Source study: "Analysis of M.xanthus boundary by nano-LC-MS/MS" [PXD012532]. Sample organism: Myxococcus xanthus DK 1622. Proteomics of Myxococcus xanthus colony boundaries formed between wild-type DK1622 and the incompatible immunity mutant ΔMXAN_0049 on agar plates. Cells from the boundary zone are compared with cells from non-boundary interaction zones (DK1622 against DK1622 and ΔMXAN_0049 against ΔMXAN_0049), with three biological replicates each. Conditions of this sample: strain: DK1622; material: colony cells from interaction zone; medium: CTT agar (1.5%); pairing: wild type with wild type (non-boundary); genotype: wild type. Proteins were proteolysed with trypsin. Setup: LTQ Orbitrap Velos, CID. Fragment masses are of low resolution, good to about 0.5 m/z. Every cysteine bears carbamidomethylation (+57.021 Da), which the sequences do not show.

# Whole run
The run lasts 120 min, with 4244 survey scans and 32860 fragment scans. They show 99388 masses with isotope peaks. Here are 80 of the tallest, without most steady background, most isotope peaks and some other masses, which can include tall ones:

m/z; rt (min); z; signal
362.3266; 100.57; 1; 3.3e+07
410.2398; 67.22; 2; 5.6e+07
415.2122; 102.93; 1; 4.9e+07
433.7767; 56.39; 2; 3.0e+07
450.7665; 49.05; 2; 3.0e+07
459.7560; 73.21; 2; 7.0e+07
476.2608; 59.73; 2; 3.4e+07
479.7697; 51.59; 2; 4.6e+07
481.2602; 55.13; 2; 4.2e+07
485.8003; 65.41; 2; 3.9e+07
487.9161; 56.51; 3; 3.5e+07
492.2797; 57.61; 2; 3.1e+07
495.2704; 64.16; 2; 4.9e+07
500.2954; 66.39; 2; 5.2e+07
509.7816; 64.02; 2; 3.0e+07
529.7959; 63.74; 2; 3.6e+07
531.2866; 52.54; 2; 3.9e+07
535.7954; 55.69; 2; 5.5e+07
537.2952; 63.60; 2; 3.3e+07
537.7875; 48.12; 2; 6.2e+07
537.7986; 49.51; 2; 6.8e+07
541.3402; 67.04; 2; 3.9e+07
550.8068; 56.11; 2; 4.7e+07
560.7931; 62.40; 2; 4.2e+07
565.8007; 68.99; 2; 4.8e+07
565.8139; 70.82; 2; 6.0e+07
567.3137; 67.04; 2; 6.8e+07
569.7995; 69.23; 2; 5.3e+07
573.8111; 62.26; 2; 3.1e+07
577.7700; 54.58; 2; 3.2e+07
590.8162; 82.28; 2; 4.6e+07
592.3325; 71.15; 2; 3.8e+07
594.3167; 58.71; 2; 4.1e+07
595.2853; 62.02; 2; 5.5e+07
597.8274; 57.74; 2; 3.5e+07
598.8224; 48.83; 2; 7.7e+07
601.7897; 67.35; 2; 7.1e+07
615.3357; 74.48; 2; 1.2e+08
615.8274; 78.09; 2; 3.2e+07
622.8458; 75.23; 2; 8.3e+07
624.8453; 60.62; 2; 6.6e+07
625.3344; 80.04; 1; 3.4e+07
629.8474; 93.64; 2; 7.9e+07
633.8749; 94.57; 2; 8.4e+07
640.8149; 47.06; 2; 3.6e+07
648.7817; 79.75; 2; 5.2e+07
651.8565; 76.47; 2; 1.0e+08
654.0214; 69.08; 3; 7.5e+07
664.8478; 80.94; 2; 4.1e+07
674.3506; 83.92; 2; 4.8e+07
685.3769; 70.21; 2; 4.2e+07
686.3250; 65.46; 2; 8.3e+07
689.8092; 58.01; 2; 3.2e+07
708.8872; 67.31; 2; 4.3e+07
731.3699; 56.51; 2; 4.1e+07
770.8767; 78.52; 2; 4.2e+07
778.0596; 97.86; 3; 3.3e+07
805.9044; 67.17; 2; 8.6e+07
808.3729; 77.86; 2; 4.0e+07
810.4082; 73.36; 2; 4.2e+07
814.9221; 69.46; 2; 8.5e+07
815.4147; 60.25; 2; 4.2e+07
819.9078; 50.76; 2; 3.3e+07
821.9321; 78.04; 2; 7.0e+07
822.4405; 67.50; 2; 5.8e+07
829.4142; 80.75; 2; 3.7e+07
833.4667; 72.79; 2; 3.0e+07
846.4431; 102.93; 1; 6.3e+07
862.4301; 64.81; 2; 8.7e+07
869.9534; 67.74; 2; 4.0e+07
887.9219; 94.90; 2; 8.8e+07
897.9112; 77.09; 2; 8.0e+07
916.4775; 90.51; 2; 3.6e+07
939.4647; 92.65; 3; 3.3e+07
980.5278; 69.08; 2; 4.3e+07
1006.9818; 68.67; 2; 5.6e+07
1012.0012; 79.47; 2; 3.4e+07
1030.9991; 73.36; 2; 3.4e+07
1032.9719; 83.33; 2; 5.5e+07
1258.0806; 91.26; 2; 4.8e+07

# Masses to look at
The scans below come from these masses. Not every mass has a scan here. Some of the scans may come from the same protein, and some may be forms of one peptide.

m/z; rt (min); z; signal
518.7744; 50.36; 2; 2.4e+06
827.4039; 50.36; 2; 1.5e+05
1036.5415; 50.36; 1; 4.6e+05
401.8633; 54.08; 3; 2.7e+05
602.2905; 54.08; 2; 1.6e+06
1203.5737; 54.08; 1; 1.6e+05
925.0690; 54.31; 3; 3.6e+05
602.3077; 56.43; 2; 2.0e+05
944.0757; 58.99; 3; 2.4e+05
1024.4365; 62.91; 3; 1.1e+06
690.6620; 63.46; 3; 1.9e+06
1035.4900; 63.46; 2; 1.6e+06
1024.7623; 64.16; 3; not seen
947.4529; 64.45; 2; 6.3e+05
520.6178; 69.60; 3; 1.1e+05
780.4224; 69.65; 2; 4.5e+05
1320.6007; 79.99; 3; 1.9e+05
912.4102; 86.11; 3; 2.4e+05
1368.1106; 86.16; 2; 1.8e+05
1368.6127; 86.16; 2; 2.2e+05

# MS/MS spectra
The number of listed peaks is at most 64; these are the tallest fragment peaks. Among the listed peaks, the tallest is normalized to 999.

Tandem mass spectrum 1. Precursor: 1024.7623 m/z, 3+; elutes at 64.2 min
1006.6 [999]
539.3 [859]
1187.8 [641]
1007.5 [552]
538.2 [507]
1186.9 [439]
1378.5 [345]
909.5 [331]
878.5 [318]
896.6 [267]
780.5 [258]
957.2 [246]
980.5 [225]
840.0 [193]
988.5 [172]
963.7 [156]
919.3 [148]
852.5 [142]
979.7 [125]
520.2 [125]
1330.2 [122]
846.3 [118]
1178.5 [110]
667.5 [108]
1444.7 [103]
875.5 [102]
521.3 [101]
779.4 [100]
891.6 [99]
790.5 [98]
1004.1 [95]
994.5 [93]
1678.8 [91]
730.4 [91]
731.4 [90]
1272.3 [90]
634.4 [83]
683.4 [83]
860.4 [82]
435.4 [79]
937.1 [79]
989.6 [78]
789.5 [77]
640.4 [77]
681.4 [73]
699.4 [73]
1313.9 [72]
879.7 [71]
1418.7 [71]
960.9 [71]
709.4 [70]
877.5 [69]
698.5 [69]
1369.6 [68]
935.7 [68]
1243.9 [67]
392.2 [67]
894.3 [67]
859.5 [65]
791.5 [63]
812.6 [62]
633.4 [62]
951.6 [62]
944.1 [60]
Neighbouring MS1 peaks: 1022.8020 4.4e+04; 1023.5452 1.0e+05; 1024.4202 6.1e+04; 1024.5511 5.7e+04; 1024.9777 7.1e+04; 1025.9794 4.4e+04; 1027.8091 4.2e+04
Explained peaks:
y5 640.4
b7-H2O 681.4
b7 699.4
b8-NH3 779.4
b16-H2O^2+ 812.6
y14^2+ 846.3
y7 852.5
y15-H2O^2+ 894.3
y25^3+ 919.3
y26^3+ 957.2
y10 1178.5
y21^2+ 1186.9
y22^2+ 1243.9
y23^2+ 1272.3
y25^2+ 1378.5
Suggested sequence: TTNPN[Deamidated]GIPAPCAADPYHDPNDPDFCEGK with an M+1 precursor [likely, 70%]; or TTN[Deamidated]PNGIPAPCAADPYHDPNDPDFCEGK with an M+1 precursor [long shot, 5%]

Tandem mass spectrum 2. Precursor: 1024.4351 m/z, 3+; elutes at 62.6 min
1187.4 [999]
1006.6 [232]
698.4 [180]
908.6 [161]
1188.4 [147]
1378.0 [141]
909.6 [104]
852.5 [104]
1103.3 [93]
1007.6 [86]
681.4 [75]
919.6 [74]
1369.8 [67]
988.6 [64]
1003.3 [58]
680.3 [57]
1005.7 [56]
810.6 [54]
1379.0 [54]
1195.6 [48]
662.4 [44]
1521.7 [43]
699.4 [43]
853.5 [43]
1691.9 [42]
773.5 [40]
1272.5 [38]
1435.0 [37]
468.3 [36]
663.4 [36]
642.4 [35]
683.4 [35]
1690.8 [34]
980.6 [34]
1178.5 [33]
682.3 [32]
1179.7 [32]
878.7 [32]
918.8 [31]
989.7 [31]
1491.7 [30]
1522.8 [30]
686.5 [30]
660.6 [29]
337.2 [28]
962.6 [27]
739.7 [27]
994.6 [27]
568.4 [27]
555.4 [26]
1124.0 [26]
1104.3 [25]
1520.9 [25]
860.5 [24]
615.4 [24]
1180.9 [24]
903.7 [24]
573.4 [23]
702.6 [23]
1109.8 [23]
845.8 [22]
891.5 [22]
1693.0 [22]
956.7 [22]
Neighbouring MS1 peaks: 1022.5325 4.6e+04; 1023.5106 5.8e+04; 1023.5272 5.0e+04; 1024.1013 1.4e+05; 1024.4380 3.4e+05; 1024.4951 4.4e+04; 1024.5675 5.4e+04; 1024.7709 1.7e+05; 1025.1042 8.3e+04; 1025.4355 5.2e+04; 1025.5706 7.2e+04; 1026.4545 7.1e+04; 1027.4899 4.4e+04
Explained peaks:
b7-H2O 681.4
y14^2+ 845.8
y7 852.5
y7 13C 853.5
y19^2+ 1103.3
y21^2+ 1187.4
b12 1195.6
y25^2+ 1378.0
y14 1690.8
y14 13C 1691.9
Suggested sequence: TTNPN[Deamidated]GIPAPCAADPYHDPNDPDFCEGK [toss-up, 55%]

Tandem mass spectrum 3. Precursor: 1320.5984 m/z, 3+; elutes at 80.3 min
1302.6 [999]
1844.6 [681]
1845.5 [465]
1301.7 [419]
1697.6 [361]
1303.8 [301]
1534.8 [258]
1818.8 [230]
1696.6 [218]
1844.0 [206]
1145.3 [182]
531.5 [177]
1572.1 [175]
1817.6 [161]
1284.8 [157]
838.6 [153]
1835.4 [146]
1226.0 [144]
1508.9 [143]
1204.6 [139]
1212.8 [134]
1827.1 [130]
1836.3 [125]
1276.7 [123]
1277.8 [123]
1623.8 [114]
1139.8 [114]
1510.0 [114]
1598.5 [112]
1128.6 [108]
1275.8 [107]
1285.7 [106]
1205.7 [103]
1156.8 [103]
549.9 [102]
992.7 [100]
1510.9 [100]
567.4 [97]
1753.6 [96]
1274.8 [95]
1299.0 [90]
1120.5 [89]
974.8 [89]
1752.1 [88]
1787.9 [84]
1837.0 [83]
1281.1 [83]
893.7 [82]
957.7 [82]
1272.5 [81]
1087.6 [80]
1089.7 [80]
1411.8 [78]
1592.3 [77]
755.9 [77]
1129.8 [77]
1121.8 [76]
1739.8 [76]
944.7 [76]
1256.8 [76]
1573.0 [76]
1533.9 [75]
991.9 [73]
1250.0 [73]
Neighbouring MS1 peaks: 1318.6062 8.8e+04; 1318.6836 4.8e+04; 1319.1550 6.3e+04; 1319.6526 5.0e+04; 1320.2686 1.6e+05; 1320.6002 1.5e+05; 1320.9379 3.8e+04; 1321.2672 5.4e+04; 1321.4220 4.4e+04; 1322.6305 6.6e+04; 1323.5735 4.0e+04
Explained peaks:
b5 567.4
y24^3+ 944.7
b10 1128.6
b22^2+ 1226.0
y32^3+ 1250.0
y21^2+ 1274.8
b23^2+ 1276.7
y10-H2O 1302.6
b13 1411.8
y12 1508.9
y12 13C 1510.0
y26^2+ 1533.9
y13 1623.8
y29^2+ 1696.6
b16-H2O 1787.9
y31^2+ 1817.6
b32-H2O^2+ 1835.4
b32^2+ 1844.6
Suggested sequence: NPLNQPIDVHGILCPHEN[Deamidated]ATNDTSTWCQTQEDPR with an M+1 precursor [toss-up, 50%]; or NPLNQPIDVHGILCPHENATN[Deamidated]DTSTWCQTQEDPR with an M+1 precursor [long shot, 35%]

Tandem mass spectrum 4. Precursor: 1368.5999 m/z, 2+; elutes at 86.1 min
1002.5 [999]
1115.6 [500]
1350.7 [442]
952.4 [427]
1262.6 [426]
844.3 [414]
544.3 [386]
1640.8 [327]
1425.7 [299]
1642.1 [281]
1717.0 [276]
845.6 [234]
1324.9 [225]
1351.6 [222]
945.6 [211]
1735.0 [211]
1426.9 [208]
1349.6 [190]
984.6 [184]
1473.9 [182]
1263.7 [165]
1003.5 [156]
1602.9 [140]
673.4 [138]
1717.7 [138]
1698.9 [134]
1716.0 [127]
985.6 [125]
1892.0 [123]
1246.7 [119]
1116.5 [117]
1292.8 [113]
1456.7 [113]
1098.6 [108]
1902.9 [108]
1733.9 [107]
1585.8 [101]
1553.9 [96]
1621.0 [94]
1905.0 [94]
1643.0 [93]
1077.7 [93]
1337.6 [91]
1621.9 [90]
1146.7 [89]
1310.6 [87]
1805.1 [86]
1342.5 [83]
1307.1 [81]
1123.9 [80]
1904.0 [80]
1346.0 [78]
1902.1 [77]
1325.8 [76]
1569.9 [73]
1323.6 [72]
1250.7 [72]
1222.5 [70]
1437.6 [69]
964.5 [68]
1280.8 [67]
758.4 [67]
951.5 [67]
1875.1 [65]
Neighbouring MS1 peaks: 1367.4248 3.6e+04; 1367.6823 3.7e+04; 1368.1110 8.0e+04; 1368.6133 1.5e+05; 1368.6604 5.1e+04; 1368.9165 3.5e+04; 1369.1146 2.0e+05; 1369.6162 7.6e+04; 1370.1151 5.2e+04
Explained peaks:
y5 544.3
y6 673.4
y8 844.3
y9 945.6
y10 1002.5
y10 13C 1003.5
y11-NH3 1098.6
y11 1115.6
y11 13C 1116.5
y23^2+ 1246.7
y12 1262.6
y12 13C 1263.7
b12 1310.6
y13 1425.7
y14 1553.9
y15 1640.8
b15 1733.9
Suggested sequence: DQSNGTIDTYSQYFLGTGNEPGTNR with an M+1 precursor [very likely, 90%]

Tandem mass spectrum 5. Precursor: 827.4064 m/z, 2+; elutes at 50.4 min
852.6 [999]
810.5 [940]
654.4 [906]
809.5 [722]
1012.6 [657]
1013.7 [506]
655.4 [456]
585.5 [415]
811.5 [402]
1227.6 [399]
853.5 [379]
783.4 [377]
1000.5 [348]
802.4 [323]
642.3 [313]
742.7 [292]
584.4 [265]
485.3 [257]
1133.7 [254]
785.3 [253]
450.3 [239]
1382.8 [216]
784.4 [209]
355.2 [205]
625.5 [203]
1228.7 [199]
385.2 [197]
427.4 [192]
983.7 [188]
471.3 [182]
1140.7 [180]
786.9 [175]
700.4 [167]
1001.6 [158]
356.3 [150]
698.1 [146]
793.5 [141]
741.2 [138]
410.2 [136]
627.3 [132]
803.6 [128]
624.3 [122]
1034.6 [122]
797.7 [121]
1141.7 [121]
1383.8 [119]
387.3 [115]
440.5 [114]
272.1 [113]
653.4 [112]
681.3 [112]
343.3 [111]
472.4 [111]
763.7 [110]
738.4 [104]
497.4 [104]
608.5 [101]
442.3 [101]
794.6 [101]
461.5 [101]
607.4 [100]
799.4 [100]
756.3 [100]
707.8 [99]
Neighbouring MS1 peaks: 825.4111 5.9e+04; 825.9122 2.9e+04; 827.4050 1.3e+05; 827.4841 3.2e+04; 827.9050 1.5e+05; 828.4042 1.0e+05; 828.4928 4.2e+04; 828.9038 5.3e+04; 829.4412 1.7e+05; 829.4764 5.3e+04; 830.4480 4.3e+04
Explained peaks:
y2 272.1
y3 385.2
b5-NH3 410.2
b7-H2O 624.3
b7 642.3
y6 654.4
y6 13C 655.4
y7-NH3 738.4
y14^2+ 742.7
b8-NH3 785.3
b8 802.4
b8 13C 803.6
y8 852.6
y8 13C 853.5
b10 1000.5
b10 13C 1001.6
y9 1012.6
y9 13C 1013.7
y11 1227.6
y11 13C 1228.7
b14 1382.8
b14 13C 1383.8
Suggested sequence: AVANASQCPTPGDLPR [near certain, 99%]

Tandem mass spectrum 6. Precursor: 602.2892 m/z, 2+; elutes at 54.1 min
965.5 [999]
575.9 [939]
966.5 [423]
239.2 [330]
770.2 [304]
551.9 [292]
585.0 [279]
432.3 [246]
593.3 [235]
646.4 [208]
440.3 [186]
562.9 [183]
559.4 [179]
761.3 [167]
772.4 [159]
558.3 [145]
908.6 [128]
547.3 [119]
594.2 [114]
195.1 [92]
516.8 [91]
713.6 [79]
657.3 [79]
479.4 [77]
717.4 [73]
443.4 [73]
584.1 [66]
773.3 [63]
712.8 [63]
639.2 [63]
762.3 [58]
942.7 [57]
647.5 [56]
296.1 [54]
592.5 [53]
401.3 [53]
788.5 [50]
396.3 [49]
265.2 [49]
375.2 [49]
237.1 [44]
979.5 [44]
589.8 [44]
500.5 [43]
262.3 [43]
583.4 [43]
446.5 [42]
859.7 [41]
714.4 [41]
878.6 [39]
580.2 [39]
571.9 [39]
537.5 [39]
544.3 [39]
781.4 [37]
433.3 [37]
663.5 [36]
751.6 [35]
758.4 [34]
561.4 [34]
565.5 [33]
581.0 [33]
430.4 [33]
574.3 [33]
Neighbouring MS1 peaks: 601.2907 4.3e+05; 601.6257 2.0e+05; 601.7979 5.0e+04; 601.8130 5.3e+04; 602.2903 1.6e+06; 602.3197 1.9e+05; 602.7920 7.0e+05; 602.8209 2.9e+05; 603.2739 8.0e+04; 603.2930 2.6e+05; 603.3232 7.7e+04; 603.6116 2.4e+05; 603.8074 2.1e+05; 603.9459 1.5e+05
Explained peaks:
b2 239.2
b3 296.1
y3 375.2
y4 432.3
y4 13C 433.3
y5 547.3
y10^2+ 551.9
b5 558.3
parent-H2O^2+ 593.3
b6-H2O 639.2
y6 646.4
y6 13C 647.5
b6 657.3
y7 761.3
y7 13C 762.3
b7 772.4
b7 13C 773.3
y8 908.6
y9 965.5
y9 13C 966.5
Suggested sequence: THGFDVDGISR [near certain, 99%]

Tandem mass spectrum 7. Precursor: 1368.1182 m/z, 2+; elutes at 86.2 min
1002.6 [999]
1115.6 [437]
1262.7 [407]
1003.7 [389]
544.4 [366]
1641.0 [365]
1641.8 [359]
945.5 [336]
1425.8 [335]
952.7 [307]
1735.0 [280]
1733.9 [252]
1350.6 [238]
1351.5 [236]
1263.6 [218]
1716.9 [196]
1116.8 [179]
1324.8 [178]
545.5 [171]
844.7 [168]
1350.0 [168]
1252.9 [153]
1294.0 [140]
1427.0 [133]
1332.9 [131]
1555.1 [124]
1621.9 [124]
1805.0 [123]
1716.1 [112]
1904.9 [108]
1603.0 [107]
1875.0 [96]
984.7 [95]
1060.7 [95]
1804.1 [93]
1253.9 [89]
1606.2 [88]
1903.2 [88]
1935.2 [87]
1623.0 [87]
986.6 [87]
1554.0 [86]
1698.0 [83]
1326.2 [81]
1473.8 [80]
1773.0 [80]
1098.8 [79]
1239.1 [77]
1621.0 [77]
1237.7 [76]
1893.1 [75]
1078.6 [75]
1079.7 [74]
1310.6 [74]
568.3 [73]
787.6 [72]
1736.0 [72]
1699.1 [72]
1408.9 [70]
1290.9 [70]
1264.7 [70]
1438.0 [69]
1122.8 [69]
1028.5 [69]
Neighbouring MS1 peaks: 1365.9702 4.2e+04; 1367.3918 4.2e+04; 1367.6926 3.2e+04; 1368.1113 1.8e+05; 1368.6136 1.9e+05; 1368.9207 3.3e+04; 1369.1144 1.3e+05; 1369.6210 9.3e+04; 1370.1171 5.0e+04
Explained peaks:
y5 544.4
y5 13C 545.5
y7 787.6
y9 945.5
y10 1002.6
y10 13C 1003.7
b10-NH3 1078.6
y11 1115.6
y11 13C 1116.8
y23-H2O^2+ 1237.7
y12 1262.7
y12 13C 1263.6
b12 1310.6
y13-NH3 1408.9
y13 1425.8
b13 1473.8
y15 1641.0
y15 13C 1641.8
b15-NH3 1716.9
b15 1733.9
b15 13C 1735.0
y16 1804.1
y16 13C 1805.0
y17 1904.9
Suggested sequence: DQSNGTIDTYSQYFLGTGNEPGTNR [near certain, 99%]

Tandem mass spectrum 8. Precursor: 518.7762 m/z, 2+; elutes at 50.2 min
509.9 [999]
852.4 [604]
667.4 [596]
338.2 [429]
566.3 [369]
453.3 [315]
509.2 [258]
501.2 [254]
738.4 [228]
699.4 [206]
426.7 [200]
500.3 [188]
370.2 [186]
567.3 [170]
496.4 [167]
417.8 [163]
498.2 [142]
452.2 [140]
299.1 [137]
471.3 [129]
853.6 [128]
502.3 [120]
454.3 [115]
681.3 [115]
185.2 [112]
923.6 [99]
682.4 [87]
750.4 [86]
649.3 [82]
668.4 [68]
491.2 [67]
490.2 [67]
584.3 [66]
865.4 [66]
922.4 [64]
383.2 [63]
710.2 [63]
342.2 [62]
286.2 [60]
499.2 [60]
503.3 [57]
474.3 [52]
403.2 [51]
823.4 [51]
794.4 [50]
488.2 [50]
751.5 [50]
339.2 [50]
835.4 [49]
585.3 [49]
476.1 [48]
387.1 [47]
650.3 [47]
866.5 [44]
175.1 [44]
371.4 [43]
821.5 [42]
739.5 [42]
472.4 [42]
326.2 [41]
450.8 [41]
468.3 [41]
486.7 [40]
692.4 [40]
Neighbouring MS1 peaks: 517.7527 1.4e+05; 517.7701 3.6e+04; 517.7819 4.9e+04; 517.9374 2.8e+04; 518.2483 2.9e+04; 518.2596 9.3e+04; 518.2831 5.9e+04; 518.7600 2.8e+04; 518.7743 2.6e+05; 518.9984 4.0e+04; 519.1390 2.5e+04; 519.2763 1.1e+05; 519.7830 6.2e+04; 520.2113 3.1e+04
Explained peaks:
y1 175.1
b2 185.2
b3 299.1
y2 338.2
a4 342.2
b4 370.2
y7-H2O^2+ 417.8
y7^2+ 426.7
y3 453.3
b5 471.3
b5 13C 472.4
parent-H2O^2+ 509.9
y4 566.3
b6 584.3
y5-H2O 649.3
y5 667.4
y5 13C 668.4
b7-H2O 681.3
b7 699.4
y6 738.4
y6 13C 739.5
y7-NH3 835.4
y7 852.4
y7 13C 853.6
y8 923.6
Suggested sequence: LANATLDYR [near certain, 99%]

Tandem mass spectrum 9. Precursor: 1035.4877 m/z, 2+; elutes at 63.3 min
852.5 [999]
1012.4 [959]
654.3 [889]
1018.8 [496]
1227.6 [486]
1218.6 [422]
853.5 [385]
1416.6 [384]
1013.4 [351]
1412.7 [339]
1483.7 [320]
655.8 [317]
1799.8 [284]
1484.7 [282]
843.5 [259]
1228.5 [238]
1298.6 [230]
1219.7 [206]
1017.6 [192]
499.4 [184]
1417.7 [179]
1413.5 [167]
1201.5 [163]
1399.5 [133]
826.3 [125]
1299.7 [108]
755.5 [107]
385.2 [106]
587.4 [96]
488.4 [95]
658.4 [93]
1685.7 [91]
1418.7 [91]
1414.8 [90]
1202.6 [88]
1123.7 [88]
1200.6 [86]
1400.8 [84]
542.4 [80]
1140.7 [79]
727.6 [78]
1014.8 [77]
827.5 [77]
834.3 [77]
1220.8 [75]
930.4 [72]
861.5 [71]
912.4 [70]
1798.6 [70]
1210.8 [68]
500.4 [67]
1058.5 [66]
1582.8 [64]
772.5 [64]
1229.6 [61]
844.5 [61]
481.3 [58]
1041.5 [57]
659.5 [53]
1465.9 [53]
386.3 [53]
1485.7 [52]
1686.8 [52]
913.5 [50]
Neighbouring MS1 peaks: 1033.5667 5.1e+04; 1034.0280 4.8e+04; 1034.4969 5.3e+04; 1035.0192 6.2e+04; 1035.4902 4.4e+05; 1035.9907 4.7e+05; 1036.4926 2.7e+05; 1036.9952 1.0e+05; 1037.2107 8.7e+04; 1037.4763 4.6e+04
Compared with scan 5, the neutral mass is about 416.16 Da heavier. Recurring here: scan 5's y3, y6, y8, y9 and y11. Moved by the same mass: that scan's b7 to 1058.5 (b11 here), b8 to 1218.6 (b12 here), b10 to 1416.6 (b14 here).
Explained peaks:
y3 385.2
b5 488.4
b6 587.4
y6 654.3
b7 658.4
y7 755.5
b8 772.5
b9-NH3 826.3
b9 843.5
b9 13C 844.5
y8 852.5
y8 13C 853.5
b10-H2O 912.4
b10 930.4
y9 1012.4
y9 13C 1013.4
b11-NH3 1041.5
b11 1058.5
y10 1140.7
b12-H2O 1200.6
b12-NH3 1201.5
b12-NH3 13C 1202.6
b12 1218.6
b12 13C 1219.7
y11 1227.6
y11 13C 1228.5
y12 1298.6
y12 13C 1299.7
b14-NH3 1399.5
y13 1412.7
y13 13C 1413.5
b14 1416.6
b14 13C 1417.7
y14 1483.7
y14 13C 1484.7
y15 1582.8
b17 1685.7
b17 13C 1686.8
Suggested sequence: VAMDAVANASQCPTPGDLPR [near certain, 99%]

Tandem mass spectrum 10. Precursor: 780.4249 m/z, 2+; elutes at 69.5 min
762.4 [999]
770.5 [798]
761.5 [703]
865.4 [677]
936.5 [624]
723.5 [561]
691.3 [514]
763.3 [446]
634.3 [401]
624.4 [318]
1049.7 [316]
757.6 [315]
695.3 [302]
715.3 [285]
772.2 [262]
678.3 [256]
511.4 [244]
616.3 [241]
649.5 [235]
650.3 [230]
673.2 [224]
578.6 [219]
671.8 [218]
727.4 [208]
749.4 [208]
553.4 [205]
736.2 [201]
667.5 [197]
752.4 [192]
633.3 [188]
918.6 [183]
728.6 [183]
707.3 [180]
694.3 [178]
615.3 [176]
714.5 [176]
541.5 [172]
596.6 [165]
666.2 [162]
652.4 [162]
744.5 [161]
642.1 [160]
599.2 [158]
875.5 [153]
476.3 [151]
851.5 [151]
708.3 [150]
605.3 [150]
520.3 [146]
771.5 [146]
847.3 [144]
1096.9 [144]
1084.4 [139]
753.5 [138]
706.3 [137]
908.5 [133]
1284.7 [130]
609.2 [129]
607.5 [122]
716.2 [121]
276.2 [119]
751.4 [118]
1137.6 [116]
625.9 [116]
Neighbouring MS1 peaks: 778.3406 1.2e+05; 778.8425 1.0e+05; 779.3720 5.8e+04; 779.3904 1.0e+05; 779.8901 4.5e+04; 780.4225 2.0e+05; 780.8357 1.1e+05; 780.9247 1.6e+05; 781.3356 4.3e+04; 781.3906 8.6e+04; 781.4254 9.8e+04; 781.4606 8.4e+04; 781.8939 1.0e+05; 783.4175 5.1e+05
Explained peaks:
y2 276.2
y4 476.3
b5 511.4
y6-H2O 616.3
b6 624.4
y6 634.3
a7 667.5
b7-NH3 678.3
y7 691.3
b7 or y14^2+ 695.3
b9-H2O 851.5
y9 865.4
b10-H2O 908.5
y10 936.5
y11 1049.7
b12 1084.4
b13-H2O 1137.6
b14 1284.7
Suggested sequence: AVINLLASSGGTAETR [near certain, 99%]

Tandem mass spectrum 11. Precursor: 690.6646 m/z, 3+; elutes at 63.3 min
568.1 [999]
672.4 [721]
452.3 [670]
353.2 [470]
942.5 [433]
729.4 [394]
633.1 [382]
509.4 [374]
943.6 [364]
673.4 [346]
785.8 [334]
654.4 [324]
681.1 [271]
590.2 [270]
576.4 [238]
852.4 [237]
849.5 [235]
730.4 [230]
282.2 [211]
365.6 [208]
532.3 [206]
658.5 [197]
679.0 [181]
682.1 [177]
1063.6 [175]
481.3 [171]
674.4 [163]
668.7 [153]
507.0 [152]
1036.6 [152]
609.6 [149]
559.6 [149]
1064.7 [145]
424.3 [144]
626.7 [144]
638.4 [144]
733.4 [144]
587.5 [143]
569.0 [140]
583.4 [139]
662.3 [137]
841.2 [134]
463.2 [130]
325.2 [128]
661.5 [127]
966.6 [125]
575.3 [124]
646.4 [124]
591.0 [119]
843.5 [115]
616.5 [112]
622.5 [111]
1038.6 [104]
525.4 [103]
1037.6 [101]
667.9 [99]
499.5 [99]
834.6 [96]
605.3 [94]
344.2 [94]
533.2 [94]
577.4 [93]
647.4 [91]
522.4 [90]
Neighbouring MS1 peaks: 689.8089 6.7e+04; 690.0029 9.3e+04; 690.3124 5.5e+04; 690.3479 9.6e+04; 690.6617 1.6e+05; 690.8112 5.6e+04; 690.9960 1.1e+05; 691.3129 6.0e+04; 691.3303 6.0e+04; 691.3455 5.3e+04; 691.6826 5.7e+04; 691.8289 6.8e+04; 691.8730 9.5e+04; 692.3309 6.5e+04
The same neutral mass as scan 9, in a different charge state and at about the same time. Shared peaks include scan 9's b6, y6 and y8.
Explained peaks:
b6 587.5
y6 654.4
b13^2+ or b7 658.5
b16^2+ 785.8
b17-H2O^2+ or y8-H2O 834.6
b9 or b17^2+ 843.5
y8 852.4
Suggested sequence: VAMDAVANASQCPTPGDLPR [very likely, 90%]

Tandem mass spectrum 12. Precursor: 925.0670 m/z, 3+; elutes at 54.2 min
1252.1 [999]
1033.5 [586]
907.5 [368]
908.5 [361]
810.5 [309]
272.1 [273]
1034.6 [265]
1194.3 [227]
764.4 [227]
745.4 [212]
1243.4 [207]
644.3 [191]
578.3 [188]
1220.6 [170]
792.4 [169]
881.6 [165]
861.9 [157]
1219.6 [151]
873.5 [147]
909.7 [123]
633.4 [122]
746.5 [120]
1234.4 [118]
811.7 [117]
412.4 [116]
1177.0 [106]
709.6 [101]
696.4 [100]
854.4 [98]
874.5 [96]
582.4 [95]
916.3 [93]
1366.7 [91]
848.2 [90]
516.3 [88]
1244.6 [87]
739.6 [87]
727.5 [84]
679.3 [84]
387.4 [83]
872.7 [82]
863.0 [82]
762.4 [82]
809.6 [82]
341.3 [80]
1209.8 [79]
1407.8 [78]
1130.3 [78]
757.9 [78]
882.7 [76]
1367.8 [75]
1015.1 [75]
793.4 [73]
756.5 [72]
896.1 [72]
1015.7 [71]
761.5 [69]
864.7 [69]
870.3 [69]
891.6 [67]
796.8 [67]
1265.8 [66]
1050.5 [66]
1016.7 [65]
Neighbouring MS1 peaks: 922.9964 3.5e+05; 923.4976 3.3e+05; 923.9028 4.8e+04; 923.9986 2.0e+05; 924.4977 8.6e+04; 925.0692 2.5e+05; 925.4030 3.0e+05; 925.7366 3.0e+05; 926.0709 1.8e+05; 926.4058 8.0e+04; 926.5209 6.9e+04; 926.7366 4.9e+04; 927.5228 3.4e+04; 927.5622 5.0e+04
Explained peaks:
y2 272.1
b3 or y3 387.4
y4 516.3
b11^2+ 633.4
y5 644.3
b13^2+ 727.5
y6 745.4
y6 13C 746.5
y19^3+ 764.4
b15-H2O^2+ 861.9
b7 864.7
y7 873.5
y7 13C 874.5
a8 907.5
b17^2+ 1015.1
y8 1033.5
y8 13C 1034.6
y20^2+ or b20^2+ 1194.3
y9 1219.6
b12 1366.7
b12 13C 1367.8
y11 1407.8
Suggested sequence: ILCPHENATNDTSTWCQTQEDPR [near certain, 99%]

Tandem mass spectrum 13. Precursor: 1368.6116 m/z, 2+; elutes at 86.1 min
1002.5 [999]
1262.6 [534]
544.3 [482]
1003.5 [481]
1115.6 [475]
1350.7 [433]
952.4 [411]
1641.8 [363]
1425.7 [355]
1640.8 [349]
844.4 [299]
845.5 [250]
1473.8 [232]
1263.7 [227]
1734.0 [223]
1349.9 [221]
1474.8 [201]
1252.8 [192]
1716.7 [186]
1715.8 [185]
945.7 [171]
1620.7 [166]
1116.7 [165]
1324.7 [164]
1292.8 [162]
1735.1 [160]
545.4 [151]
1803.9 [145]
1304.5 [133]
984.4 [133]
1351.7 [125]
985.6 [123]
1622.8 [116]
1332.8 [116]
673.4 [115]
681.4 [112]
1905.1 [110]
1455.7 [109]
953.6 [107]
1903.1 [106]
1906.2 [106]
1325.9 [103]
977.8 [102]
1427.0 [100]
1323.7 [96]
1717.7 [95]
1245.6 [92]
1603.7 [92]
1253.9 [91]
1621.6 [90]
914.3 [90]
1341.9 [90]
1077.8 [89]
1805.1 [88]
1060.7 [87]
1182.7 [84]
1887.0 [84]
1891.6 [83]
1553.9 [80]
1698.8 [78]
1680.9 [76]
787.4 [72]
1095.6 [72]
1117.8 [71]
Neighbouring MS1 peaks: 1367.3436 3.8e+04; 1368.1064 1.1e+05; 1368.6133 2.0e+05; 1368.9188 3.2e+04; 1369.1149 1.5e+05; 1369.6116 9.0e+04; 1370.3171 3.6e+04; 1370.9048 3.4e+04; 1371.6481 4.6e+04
Explained peaks:
y5 544.3
y5 13C 545.4
y6 673.4
y7 787.4
y8 844.4
b9-H2O 914.3
y9 945.7
y10 1002.5
y10 13C 1003.5
b10 1095.6
y11 1115.6
y11 13C 1116.7
b11 1182.7
y12-NH3 1245.6
y12 1262.6
y12 13C 1263.7
y13 1425.7
b13-H2O 1455.7
b13 1473.8
b13 13C 1474.8
y14 1553.9
b14-NH3 1603.7
b14 1620.7
b14 13C 1621.6
y15-H2O 1622.8
y15 1640.8
y15 13C 1641.8
b15-H2O 1715.8
b15-H2O 13C 1716.7
b15 1734.0
b15 13C 1735.1
y16 1803.9
y17-H2O 1887.0
y17 1905.1
y17 13C 1906.2
Suggested sequence: DQSNGTIDTYSQYFLGTGNEPGTNR with an M+1 precursor [near certain, 99%]

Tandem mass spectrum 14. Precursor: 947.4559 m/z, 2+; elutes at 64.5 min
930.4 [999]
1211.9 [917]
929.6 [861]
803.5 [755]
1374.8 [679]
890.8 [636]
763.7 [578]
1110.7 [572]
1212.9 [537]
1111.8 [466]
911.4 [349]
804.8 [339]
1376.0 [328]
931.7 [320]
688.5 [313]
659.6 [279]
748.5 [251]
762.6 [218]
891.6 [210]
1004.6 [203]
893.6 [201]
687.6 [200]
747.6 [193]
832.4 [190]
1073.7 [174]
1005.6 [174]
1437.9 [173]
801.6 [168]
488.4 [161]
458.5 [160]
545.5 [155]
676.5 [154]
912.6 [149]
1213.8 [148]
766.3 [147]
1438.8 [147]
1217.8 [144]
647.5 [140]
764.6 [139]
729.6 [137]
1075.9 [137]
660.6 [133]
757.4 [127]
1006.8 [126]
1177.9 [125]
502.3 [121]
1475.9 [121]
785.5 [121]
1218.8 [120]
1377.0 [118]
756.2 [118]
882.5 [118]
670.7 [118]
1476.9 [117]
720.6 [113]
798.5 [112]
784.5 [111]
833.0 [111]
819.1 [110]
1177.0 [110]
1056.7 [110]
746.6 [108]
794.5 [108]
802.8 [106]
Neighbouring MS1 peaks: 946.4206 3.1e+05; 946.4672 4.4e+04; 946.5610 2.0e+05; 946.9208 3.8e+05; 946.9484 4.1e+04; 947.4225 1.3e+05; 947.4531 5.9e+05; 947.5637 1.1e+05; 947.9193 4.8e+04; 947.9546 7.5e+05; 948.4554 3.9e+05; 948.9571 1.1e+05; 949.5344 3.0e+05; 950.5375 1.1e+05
Explained peaks:
y4 458.5
b5-H2O 502.3
y5 545.5
y6 659.6
y6 13C 660.6
y7 746.6
b7 784.5
y8-H2O 785.5
y8 803.5
y9 890.8
y9 13C 891.6
b9 1004.6
y11 1110.7
y11 13C 1111.8
y12 1211.9
y12 13C 1212.9
y13 1374.8
y13 13C 1376.0
y14 1475.9
y14 13C 1476.9
Suggested sequence: MVSTTYTYGSGSNSGLLR [near certain, 99%]

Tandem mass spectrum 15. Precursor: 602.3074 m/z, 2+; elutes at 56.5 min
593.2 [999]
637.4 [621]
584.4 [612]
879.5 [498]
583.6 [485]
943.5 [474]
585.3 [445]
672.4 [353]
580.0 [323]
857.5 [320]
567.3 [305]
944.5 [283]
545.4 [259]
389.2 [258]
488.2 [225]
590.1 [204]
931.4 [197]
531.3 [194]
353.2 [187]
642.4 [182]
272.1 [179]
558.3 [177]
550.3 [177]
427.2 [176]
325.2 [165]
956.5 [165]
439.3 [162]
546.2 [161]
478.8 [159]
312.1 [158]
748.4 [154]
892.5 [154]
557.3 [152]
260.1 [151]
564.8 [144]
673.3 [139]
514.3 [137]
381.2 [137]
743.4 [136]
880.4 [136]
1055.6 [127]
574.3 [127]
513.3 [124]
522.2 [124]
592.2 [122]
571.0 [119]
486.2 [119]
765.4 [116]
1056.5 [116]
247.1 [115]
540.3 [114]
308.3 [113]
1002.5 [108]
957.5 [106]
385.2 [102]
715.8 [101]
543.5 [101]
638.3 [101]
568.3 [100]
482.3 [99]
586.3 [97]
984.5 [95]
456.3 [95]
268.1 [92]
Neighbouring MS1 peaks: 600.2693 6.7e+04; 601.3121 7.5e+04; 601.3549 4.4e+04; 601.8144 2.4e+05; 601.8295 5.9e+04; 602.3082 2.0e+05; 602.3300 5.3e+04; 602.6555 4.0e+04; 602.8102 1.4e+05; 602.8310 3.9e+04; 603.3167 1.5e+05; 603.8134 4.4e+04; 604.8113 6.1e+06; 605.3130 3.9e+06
Explained peaks:
b3-NH3 308.3
y3 312.1
b3 325.2
y4 427.2
b4 439.3
y5 540.3
y10^2+ 545.4
b5-NH3 550.3
b5 567.3
b5 13C 568.3
parent-H2O^2+ 593.2
y6 637.4
y6 13C 638.3
y7-NH3 748.4
y7 765.4
y8 879.5
y8 13C 880.4
b8 892.5
Suggested sequence: NPLNQPIDVHG [near certain, 99%]

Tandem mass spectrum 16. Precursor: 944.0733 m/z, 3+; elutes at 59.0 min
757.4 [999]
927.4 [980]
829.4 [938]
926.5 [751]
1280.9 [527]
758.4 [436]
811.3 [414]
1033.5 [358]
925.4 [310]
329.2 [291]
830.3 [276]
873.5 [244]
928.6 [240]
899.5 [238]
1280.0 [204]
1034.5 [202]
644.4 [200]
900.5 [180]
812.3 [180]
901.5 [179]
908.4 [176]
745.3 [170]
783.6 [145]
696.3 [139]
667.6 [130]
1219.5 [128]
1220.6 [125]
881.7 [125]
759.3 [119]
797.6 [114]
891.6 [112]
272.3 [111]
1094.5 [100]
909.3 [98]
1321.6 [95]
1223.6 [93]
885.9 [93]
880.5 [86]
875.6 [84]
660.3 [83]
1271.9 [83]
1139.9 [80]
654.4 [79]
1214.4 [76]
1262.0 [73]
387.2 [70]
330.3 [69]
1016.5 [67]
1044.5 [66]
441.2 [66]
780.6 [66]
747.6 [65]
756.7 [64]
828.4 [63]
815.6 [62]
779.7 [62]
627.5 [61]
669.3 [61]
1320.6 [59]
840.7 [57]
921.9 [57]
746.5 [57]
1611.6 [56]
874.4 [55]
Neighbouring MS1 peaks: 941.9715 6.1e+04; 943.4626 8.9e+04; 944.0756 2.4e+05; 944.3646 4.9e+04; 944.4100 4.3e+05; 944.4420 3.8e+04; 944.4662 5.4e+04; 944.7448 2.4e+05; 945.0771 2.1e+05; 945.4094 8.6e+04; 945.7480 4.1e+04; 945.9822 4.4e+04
Against scan 12, this peptide measures about 57.02 Da heavier. Shared peaks include scan 12's y2, y5, y6, y7, y8 and y9.
Explained peaks:
y2 272.3
y3 387.2
y5 644.4
b6-H2O 660.3
y6 745.3
y6 13C 746.5
b15-H2O^2+ 797.6
y7 873.5
y7 13C 874.4
b16^2+ 899.5
y23^3+ 925.4
y8-NH3 1016.5
y8 1033.5
y8 13C 1034.5
y9 1219.5
b22^2+ 1280.0
y10 1320.6
y22-H2O^2+ 1321.6
b15 1611.6
Suggested sequence: GILCPHENATNDTSTWCQTQEDPR [very likely, 90%]

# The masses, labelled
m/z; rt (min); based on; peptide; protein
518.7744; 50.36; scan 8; LANATLDYR; Lipoprotein (Q1DDQ0)
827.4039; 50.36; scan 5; AVANASQCPTPGDLPR; Lipoprotein (Q1DDQ0)
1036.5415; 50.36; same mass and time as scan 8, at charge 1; LANATLDYR; Lipoprotein (Q1DDQ0)
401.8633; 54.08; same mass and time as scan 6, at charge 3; THGFDVDGISR; Lipoprotein (Q1DDQ0)
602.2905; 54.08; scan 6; THGFDVDGISR; Lipoprotein (Q1DDQ0)
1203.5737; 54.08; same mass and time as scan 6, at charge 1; THGFDVDGISR; Lipoprotein (Q1DDQ0)
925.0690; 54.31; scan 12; ILCPHENATNDTSTWCQTQEDPR; Lipoprotein (Q1DDQ0)
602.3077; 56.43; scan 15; NPLNQPIDVHG; Lipoprotein (Q1DDQ0)
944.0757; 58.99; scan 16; GILCPHENATNDTSTWCQTQEDPR; Lipoprotein (Q1DDQ0)
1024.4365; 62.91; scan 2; TTNPN[Deamidated]GIPAPCAADPYHDPNDPDFCEGK (uncertain); Lipoprotein (Q1DDQ0), if the peptide is right
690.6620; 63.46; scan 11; VAMDAVANASQCPTPGDLPR; Lipoprotein (Q1DDQ0)
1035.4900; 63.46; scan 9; VAMDAVANASQCPTPGDLPR; Lipoprotein (Q1DDQ0)
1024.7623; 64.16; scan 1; TTNPN[Deamidated]GIPAPCAADPYHDPNDPDFCEGK with an M+1 precursor (uncertain); Lipoprotein (Q1DDQ0), if the peptide is right
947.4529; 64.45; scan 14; MVSTTYTYGSGSNSGLLR; Lipoprotein (Q1DDQ0)
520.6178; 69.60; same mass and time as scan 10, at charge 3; AVINLLASSGGTAETR; Lipoprotein (Q1DDQ0)
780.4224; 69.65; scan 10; AVINLLASSGGTAETR; Lipoprotein (Q1DDQ0)
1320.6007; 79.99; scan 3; NPLNQPIDVHGILCPHEN[Deamidated]ATNDTSTWCQTQEDPR with an M+1 precursor (uncertain); Lipoprotein (Q1DDQ0)
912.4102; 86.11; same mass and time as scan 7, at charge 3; DQSNGTIDTYSQYFLGTGNEPGTNR; Lipoprotein (Q1DDQ0)
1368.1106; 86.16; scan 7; DQSNGTIDTYSQYFLGTGNEPGTNR; Lipoprotein (Q1DDQ0)
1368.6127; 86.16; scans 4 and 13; DQSNGTIDTYSQYFLGTGNEPGTNR with an M+1 precursor; Lipoprotein (Q1DDQ0)

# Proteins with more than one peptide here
- Scans 3, 4, 5, 6, 7, 8, 9, 10, 11, 12, 13, 14, 15 and 16: 11 peptides of Lipoprotein (MXAN_0962, Q1DDQ0). These scans cover residues 679-687, 690-707, 770-785, 802-860, 914-933 and 936-946 of its 1130 residues. Scans 1 and 2 may belong here too.